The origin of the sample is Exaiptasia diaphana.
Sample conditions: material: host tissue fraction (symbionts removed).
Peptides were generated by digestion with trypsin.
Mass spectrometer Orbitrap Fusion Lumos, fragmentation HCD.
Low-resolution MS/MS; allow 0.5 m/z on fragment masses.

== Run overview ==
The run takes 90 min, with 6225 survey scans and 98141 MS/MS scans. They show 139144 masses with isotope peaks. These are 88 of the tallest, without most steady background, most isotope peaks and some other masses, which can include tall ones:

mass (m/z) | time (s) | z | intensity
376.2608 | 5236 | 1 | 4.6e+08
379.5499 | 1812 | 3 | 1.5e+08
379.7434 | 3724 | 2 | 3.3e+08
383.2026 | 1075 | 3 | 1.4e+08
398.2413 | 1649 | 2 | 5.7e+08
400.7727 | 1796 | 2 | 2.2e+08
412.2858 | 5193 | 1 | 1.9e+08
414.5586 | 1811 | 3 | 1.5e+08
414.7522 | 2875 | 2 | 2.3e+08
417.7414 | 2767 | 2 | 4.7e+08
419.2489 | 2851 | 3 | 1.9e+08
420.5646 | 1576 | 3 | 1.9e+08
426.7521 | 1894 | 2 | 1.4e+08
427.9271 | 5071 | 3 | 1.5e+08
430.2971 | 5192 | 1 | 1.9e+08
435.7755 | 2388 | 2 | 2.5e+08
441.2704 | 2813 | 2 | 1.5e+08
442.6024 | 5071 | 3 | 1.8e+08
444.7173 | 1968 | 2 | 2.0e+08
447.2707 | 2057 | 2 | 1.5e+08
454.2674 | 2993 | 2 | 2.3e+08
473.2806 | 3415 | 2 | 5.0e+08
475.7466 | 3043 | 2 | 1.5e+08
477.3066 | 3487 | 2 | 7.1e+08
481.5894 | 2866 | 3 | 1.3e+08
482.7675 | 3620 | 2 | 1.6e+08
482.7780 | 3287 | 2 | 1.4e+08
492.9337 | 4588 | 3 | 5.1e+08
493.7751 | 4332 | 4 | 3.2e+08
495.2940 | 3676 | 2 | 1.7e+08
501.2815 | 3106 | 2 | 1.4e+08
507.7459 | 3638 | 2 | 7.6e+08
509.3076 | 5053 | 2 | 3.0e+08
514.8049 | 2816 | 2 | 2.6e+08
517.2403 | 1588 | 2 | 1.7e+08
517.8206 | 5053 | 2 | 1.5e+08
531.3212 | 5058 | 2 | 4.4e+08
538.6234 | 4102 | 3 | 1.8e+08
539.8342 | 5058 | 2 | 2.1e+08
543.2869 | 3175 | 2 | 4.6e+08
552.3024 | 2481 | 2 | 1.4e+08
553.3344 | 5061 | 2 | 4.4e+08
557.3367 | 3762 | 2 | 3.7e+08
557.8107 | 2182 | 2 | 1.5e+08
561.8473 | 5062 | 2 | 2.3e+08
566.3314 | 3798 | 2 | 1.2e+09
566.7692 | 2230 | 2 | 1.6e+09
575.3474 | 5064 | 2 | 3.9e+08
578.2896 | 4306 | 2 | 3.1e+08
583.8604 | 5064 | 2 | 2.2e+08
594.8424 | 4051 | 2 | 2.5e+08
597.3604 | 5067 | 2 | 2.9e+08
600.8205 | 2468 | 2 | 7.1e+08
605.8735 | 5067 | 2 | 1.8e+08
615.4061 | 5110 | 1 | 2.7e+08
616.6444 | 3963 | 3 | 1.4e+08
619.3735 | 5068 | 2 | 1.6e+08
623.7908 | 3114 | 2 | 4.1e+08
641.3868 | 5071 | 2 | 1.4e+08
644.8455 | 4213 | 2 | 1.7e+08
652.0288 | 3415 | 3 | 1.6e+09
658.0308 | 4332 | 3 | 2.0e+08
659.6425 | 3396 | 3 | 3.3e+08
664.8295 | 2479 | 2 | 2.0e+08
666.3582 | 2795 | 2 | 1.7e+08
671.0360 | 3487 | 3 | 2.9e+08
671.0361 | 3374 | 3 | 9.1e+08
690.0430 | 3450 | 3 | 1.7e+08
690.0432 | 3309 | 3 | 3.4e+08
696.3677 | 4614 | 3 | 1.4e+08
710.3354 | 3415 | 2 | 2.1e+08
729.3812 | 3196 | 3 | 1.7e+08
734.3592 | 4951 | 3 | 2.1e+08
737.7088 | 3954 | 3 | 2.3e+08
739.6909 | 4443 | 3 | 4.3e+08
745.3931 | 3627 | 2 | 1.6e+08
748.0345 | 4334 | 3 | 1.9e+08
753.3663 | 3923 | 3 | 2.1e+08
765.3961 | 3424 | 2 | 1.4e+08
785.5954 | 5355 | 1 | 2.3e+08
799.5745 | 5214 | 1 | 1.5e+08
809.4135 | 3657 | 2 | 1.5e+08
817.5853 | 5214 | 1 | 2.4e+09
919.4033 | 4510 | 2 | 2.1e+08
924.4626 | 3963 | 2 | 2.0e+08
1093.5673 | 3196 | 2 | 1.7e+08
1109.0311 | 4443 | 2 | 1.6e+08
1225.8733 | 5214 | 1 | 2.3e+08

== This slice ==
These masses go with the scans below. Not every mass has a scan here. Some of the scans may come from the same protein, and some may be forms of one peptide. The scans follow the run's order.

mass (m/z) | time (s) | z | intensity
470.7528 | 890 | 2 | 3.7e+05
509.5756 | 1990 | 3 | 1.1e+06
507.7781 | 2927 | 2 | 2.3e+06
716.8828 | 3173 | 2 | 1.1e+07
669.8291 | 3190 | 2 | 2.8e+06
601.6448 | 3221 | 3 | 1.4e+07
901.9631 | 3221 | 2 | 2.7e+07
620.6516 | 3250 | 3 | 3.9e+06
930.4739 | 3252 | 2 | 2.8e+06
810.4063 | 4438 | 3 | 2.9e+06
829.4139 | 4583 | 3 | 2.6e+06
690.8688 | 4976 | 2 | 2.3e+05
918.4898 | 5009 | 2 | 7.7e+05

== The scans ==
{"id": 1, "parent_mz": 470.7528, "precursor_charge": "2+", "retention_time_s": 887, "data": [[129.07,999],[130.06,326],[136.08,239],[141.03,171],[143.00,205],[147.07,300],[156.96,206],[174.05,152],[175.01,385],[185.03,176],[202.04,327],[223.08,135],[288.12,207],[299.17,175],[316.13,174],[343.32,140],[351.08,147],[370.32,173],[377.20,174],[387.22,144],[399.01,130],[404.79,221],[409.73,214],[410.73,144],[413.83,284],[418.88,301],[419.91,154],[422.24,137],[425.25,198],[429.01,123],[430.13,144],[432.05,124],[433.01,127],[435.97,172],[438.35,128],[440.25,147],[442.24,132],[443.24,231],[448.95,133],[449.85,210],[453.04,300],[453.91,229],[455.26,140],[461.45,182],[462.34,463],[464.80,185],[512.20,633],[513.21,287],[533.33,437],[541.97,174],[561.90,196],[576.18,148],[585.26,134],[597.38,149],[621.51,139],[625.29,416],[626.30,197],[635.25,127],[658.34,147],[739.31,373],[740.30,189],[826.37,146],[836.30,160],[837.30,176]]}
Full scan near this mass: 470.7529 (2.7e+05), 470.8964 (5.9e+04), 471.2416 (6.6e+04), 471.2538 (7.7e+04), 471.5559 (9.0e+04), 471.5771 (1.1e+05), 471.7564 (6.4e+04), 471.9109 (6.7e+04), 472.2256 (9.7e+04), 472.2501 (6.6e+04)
ID: NSNISHIR - 0.99
Ions assigned: 175.01 is y1, 288.12 is y2, 425.25 is y3, 512.20 is y4, 625.29 is y5, 739.31 is y6, 370.32 is y6^2, 826.37 is y7, 413.83 is y7^2, 202.04 is b2, 316.13 is b3, 185.03 is b2-17, 635.25 is b6-18, 174.05 is a2, 513.21 is y4 13C, 626.30 is y5 13C, 740.30 is y6 13C

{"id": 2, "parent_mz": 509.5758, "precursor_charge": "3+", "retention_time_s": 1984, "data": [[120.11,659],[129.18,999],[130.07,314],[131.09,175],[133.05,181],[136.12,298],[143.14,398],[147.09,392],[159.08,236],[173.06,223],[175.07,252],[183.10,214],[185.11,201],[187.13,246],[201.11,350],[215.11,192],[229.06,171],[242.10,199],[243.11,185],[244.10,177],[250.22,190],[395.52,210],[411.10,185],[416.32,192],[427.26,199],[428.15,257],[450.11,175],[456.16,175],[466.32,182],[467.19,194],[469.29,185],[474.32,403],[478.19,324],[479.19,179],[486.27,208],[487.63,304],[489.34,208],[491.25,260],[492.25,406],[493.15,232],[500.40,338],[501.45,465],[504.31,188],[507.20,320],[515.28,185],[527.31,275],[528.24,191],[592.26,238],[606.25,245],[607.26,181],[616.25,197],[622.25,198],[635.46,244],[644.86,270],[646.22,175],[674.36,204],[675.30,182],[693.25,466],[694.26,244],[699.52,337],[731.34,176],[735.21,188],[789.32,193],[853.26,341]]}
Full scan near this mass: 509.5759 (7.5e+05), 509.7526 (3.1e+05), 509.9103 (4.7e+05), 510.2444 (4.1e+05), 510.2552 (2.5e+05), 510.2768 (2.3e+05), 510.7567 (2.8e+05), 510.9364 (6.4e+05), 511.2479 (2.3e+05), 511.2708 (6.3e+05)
ID: AKNNVFC[+57.0215]SVEC[+57.0215]AK - 0.99
Ions assigned: 147.09 is y1, 507.20 is y4, 606.25 is y5, 693.25 is y6, 853.26 is y7, 427.26 is y7^2, 428.15 is b4, 527.31 is b5, 674.36 is b6, 201.11 is y2-17, 183.10 is b2-17, 120.11 is imm(F), 694.26 is y6 13C

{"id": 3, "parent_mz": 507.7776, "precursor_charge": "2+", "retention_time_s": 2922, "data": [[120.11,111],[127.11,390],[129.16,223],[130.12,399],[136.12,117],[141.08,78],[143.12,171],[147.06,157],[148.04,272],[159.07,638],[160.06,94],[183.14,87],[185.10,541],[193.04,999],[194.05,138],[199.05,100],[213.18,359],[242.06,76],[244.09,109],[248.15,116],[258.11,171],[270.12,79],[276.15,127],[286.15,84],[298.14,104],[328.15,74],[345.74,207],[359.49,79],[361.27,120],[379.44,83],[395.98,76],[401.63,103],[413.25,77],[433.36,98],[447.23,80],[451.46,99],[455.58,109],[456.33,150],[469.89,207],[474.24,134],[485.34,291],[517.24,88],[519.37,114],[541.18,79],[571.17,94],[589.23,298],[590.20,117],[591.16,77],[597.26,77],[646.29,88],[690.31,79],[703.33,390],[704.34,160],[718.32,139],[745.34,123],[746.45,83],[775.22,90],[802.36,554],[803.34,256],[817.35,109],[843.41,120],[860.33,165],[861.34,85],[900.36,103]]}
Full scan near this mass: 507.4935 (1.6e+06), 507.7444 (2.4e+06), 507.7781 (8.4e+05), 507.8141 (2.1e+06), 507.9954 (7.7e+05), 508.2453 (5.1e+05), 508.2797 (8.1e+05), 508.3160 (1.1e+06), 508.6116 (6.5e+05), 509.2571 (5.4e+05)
ID: PDGVD[+57.0215]ILTK - 0.55 or [+57.0215]-PDGVDILTK - 0.15
Localization is not certain.
Ions assigned for the leading candidate: 147.06 is y1, 248.15 is y2, 361.27 is y3, 474.24 is y4, 646.29 is y5, 745.34 is y6, 802.36 is y7, 401.63 is y7^2, 213.18 is b2, 270.12 is b3, 541.18 is b5, 900.36 is y8-17, 185.10 is a2, 242.06 is a3, 803.34 is y7 13C

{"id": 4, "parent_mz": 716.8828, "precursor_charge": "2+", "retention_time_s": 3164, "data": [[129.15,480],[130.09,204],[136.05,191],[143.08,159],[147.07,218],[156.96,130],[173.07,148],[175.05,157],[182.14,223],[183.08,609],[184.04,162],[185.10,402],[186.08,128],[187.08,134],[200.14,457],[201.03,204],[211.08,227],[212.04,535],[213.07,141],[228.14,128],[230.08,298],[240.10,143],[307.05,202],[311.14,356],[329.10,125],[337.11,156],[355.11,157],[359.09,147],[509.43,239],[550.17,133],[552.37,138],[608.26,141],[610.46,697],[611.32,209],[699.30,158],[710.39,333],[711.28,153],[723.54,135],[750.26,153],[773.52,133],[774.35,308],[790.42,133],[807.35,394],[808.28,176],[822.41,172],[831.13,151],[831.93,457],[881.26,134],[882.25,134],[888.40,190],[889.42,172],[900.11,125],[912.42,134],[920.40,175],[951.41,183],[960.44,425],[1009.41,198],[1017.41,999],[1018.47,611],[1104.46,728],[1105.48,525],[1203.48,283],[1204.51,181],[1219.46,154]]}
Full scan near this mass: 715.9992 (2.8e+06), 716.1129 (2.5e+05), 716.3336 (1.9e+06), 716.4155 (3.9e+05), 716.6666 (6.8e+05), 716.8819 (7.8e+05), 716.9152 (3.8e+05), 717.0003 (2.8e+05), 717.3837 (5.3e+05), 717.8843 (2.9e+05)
ID: [+57.0215]-ATVSPLGGGNYAIR - 0.85
Ions assigned: 175.05 is y1, 359.09 is y3, 750.26 is y7, 807.35 is y8, 920.40 is y9, 1017.41 is y10, 509.43 is y10^2, 1104.46 is y11, 1203.48 is y12, 129.15 is b1, 230.08 is b2, 329.10 is b3, 156.96 is y1-18, 212.04 is b2-18, 311.14 is b3-18, 608.26 is b6-18, 136.05 is imm(Y), 808.28 is y8 13C, 1018.47 is y10 13C, 1105.48 is y11 13C, 1204.51 is y12 13C

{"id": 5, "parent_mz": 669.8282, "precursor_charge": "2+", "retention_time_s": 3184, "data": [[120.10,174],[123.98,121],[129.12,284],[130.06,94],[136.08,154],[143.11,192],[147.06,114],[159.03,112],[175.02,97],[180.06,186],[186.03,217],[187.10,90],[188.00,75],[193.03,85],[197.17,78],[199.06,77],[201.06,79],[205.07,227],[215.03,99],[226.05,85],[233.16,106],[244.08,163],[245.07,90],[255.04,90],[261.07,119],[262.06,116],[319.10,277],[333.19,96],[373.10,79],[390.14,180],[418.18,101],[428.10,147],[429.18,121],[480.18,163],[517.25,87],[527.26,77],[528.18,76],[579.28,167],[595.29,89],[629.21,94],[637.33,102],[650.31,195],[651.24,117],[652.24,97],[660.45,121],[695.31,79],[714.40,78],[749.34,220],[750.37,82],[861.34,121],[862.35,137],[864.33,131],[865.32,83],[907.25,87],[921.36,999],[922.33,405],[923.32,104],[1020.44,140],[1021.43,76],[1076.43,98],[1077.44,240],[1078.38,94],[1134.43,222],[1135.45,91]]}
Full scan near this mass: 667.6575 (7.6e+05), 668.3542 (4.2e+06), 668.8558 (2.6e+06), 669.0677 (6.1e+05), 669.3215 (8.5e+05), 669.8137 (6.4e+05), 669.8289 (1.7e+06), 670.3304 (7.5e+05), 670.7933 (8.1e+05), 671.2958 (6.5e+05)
ID: GM[+15.9949]NVGDVAVFASR - 0.99
Ions assigned: 175.02 is y1, 262.06 is y2, 333.19 is y3, 480.18 is y4, 579.28 is y5, 650.31 is y6, 749.34 is y7, 864.33 is y8, 921.36 is y9, 1020.44 is y10, 1134.43 is y11, 205.07 is b2, 319.10 is b3, 418.18 is b4, 1077.44 is b11, 244.08 is y2-18, 390.14 is a4, 120.10 is imm(F), 750.37 is y7 13C, 865.32 is y8 13C, 922.33 is y9 13C, 1021.43 is y10 13C, 1078.38 is b11 13C, 1135.45 is y11 13C

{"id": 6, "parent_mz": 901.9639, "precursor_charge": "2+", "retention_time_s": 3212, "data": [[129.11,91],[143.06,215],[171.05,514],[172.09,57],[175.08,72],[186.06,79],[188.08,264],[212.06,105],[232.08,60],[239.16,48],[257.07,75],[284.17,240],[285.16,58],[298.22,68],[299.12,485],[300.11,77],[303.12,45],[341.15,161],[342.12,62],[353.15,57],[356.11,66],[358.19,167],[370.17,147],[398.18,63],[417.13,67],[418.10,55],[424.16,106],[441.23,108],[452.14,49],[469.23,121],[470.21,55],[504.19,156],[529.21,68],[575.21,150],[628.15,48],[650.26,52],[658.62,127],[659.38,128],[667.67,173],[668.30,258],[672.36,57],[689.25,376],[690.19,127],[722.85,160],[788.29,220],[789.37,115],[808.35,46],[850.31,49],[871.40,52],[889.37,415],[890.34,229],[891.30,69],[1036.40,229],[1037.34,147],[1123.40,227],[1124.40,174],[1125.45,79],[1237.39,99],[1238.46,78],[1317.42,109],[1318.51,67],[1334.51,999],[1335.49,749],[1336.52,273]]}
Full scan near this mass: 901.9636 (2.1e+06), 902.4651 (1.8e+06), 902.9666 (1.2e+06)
ID: AVLGQPNSFTVNASNAGR - 0.99
Ions assigned: 175.08 is y1, 232.08 is y2, 303.12 is y3, 417.13 is y4, 504.19 is y5, 575.21 is y6, 689.25 is y7, 788.29 is y8, 889.37 is y9, 1036.40 is y10, 1123.40 is y11, 1237.39 is y12, 1334.51 is y13, 668.30 is y13^2, 171.05 is b2, 284.17 is b3, 341.15 is b4, 469.23 is b5, 672.36 is y7-17, 871.40 is y9-18, 722.85 is y14-18^2, 452.14 is b5-17, 143.06 is a2, 441.23 is a5, 690.19 is y7 13C, 789.37 is y8 13C, 890.34 is y9 13C, 1037.34 is y10 13C, 1124.40 is y11 13C, 1238.46 is y12 13C, 1335.49 is y13 13C

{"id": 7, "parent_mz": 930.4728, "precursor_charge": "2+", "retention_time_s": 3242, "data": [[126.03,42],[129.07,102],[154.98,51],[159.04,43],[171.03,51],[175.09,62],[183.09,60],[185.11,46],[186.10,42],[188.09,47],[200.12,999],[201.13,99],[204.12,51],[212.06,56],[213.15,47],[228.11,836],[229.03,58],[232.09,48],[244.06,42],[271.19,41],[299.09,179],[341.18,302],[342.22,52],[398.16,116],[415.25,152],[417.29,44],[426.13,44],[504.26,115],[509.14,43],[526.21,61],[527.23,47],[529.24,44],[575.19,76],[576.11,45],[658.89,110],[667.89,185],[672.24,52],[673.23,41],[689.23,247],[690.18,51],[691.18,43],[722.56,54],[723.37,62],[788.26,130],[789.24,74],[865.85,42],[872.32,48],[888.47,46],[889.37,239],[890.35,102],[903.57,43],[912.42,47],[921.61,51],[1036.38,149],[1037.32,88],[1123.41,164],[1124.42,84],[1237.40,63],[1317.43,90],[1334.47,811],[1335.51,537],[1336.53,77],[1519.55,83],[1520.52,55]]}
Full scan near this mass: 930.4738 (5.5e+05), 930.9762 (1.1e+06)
Relative to scan 6, the neutral mass is about 57.02 Da heavier. Recurring here: that scan's y7, y8, y9, y10, y11, y12, y13 and y13^2. Moved by the same mass: that scan's b2 to 228.11, b3 to 341.18, b4 to 398.16, b5 to 526.21.
ID: [+57.0215]-AVLGQPNSFTVNASNAGR - 0.85
Ions assigned: 175.09 is y1, 232.09 is y2, 417.29 is y4, 504.26 is y5, 575.19 is y6, 689.23 is y7, 788.26 is y8, 889.37 is y9, 1036.38 is y10, 1123.41 is y11, 1237.40 is y12, 1334.47 is y13, 667.89 is y13^2, 1519.55 is y15, 129.07 is b1, 228.11 is b2, 341.18 is b3, 398.16 is b4, 526.21 is b5, 672.24 is y7-17, 872.32 is y9-17, 1317.43 is y13-17, 658.89 is y13-18^2, 509.14 is b5-17, 200.12 is a2, 921.61 is precursor-18^2, 690.18 is y7 13C, 789.24 is y8 13C, 890.35 is y9 13C, 1037.32 is y10 13C, 1124.42 is y11 13C, 1335.51 is y13 13C, 1520.52 is y15 13C

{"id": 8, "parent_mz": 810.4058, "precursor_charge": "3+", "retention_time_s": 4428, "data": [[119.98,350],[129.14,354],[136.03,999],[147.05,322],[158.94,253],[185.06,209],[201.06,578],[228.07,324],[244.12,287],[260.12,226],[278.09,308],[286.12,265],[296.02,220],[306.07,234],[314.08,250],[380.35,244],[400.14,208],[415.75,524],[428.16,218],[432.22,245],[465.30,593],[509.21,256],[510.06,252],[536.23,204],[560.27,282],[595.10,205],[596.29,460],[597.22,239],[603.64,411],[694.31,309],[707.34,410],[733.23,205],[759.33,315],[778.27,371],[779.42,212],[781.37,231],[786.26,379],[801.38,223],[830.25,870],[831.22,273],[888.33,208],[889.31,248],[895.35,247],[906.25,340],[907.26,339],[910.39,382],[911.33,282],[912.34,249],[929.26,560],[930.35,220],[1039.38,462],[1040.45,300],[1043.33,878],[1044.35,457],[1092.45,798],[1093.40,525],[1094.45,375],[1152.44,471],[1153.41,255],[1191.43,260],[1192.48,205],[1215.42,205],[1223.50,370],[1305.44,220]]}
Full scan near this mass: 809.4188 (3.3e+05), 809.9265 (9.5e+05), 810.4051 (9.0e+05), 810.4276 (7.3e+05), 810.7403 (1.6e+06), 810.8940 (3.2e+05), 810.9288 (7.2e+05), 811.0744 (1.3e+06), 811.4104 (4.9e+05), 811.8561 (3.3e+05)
ID: HTGSNVYAVNYALEESGTYILK - 0.99
Ions assigned: 147.05 is y1, 260.12 is y2, 536.23 is y4, 694.31 is y6, 781.37 is y7, 910.39 is y8, 1039.38 is y9, 1152.44 is y10, 1223.50 is y11, 119.98 is b2^2, 296.02 is b3, 596.29 is b6, 759.33 is b7, 380.35 is b7^2, 830.25 is b8, 415.75 is b8^2, 929.26 is b9, 465.30 is b9^2, 1043.33 is b10, 603.64 is b11^2, 595.10 is b11-17^2 or b11-18^2, 888.33 is b17-17^2 or b17-18^2, 136.03 is imm(Y), 597.22 is b6 13C, 831.22 is b8 13C, 930.35 is b9 13C, 1040.45 is y9 13C, 1044.35 is b10 13C, 1153.41 is y10 13C

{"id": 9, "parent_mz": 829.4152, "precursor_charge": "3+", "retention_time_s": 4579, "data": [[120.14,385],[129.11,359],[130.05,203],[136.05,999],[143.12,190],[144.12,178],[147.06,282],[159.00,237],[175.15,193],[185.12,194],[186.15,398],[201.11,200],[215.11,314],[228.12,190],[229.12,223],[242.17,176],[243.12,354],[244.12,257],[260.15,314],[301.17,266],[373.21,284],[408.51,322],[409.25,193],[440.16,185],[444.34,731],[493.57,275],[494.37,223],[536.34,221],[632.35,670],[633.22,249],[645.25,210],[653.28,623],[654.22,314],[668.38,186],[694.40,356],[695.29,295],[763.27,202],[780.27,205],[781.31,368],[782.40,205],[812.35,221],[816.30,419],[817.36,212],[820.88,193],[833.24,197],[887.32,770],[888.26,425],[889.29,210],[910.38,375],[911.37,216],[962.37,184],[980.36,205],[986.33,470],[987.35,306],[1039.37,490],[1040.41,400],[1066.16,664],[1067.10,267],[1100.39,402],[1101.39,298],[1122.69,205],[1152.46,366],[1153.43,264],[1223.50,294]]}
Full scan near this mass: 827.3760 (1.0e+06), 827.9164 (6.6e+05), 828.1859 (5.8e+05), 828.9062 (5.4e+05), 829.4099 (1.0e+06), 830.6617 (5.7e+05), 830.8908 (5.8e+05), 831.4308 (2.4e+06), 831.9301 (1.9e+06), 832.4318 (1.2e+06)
Relative to scan 8, this peptide measures about 57.03 Da heavier. Shared peaks include that scan's y2, y4, y6, y7, y8, y9, y10 and y11. Moved by the same mass, divided by the ion's charge: scan 8's b6 to 653.28, b7 to 816.30, b7^2 to 408.51, b8 to 887.32, b8^2 to 444.34.
ID: H[+57.0215]TGSNVYAVNYALEESGTYILK - 0.55 or [+57.0215]-HTGSNVYAVNYALEESGTYILK - 0.10
Localization is not certain.
Ions assigned for the leading candidate: 147.06 is y1, 260.15 is y2, 373.21 is y3, 536.34 is y4, 694.40 is y6, 781.31 is y7, 910.38 is y8, 1039.37 is y9, 1152.46 is y10, 1223.50 is y11, 440.16 is b4, 653.28 is b6, 816.30 is b7, 408.51 is b7^2, 887.32 is b8, 444.34 is b8^2, 986.33 is b9, 493.57 is b9^2, 1100.39 is b10, 632.35 is b11^2, 242.17 is y2-18, 243.12 is y2-17, 763.27 is y7-18, 780.27 is b14-17^2 or b14-18^2, 136.05 is imm(Y), 654.22 is b6 13C, 782.40 is y7 13C, 817.36 is b7 13C, 888.26 is b8 13C, 911.37 is y8 13C, 987.35 is b9 13C, 1040.41 is y9 13C, 1101.39 is b10 13C, 1153.43 is y10 13C

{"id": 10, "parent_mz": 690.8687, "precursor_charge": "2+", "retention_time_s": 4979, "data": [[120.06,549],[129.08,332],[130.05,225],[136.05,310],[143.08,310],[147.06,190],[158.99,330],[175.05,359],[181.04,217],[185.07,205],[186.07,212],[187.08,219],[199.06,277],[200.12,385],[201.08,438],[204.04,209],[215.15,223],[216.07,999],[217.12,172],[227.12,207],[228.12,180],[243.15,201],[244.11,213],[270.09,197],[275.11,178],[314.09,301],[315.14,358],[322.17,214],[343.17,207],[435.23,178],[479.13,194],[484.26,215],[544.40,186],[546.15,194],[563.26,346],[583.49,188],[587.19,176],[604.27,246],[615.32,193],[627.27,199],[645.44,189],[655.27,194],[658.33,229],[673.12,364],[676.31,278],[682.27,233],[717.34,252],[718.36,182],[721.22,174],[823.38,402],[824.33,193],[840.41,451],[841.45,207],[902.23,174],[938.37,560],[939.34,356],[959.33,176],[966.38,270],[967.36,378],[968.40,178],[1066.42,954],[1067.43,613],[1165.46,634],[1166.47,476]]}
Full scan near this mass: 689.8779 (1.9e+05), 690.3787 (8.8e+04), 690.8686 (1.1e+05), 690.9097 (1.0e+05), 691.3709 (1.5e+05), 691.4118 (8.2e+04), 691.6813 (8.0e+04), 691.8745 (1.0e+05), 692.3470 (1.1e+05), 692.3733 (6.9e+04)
ID: SQVQDFIQIFR - 0.99
Ions assigned: 175.05 is y1, 322.17 is y2, 435.23 is y3, 563.26 is y4, 676.31 is y5, 823.38 is y6, 938.37 is y7, 1066.42 is y8, 1165.46 is y9, 583.49 is y9^2, 216.07 is b2, 315.14 is b3, 546.15 is y4-17, 658.33 is y5-18, 199.06 is b2-17, 120.06 is imm(F), 824.33 is y6 13C, 939.34 is y7 13C, 1067.43 is y8 13C, 1166.47 is y9 13C

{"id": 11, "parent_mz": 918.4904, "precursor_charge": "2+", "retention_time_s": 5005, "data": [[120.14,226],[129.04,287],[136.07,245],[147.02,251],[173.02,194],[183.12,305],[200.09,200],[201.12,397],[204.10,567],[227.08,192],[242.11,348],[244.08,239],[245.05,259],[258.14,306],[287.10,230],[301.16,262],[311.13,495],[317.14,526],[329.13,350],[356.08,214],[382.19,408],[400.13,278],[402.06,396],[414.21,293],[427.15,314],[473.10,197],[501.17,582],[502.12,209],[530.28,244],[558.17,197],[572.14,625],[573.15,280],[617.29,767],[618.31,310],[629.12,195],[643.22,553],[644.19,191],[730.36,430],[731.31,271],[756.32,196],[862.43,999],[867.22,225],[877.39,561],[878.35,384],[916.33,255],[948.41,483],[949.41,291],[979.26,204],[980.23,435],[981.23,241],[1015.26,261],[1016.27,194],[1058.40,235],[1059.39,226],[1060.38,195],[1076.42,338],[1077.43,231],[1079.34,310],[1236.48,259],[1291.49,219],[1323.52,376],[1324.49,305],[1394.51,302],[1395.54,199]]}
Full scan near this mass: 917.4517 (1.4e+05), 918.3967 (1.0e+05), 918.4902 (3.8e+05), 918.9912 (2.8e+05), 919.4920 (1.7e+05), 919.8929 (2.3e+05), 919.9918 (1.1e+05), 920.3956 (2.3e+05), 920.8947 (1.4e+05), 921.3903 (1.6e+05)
ID: LSIGAASC[+57.0215]QAFISNVLGK - 0.99
Ions assigned: 147.02 is y1, 204.10 is y2, 317.14 is y3, 530.28 is y5, 617.29 is y6, 730.36 is y7, 877.39 is y8, 948.41 is y9, 1076.42 is y10, 1236.48 is y11, 1323.52 is y12, 1394.51 is y13, 862.43 is y17^2, 201.12 is b2, 129.04 is y1-18, 183.12 is b2-18, 173.02 is a2, 414.21 is a5, 120.14 is imm(F), 618.31 is y6 13C, 878.35 is y8 13C, 949.41 is y9 13C, 1077.43 is y10 13C, 1324.49 is y12 13C, 1395.54 is y13 13C

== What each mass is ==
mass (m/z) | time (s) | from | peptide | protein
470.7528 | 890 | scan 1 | NSNISHIR | Testin (A0A913XVZ0)
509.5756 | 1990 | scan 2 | AKNNVFC[+57.0215]SVEC[+57.0215]AK | Testin (A0A913XVZ0)
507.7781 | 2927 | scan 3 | PDGVD[+57.0215]ILTK (uncertain) | Testin (A0A913XVZ0), if the peptide is right
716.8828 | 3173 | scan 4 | [+57.0215]-ATVSPLGGGNYAIR | Calponin-homology (CH) domain-containing protein (A0A913WYH0)
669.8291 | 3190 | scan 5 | GM[+15.9949]NVGDVAVFASR | Testin (A0A913XVZ0)
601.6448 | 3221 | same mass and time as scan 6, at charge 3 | AVLGQPNSFTVNASNAGR | Calponin-homology (CH) domain-containing protein (A0A913WYH0)
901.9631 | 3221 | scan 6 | AVLGQPNSFTVNASNAGR | Calponin-homology (CH) domain-containing protein (A0A913WYH0)
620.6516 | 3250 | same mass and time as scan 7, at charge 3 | [+57.0215]-AVLGQPNSFTVNASNAGR | Calponin-homology (CH) domain-containing protein (A0A913WYH0)
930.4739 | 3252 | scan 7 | [+57.0215]-AVLGQPNSFTVNASNAGR | Calponin-homology (CH) domain-containing protein (A0A913WYH0)
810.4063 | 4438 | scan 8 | HTGSNVYAVNYALEESGTYILK | Calponin-homology (CH) domain-containing protein (A0A913WYH0)
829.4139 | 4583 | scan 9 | H[+57.0215]TGSNVYAVNYALEESGTYILK (uncertain) | Calponin-homology (CH) domain-containing protein (A0A913WYH0), if the peptide is right
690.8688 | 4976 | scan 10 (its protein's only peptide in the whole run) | SQVQDFIQIFR | Uncharacterized protein (A0A913WWQ3) (rests on one peptide)
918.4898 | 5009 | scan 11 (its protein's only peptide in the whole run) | LSIGAASC[+57.0215]QAFISNVLGK | alpha-mannosidase (A0A913YTI0) (rests on one peptide)

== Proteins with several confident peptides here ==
- Scans 1, 2 and 5: 3 peptides of Testin (A0A913XVZ0). These scans cover residues 80-87, 208-220 and 372-384 of its 386 residues. Scan 3 may belong here too.
- Scans 4, 6, 7 and 8: 3 peptides of Calponin-homology (CH) domain-containing protein (A0A913WYH0). These scans cover residues 2993-3006, 3157-3174 and 3195-3216 of its 3233 residues. Scan 9 may belong here too.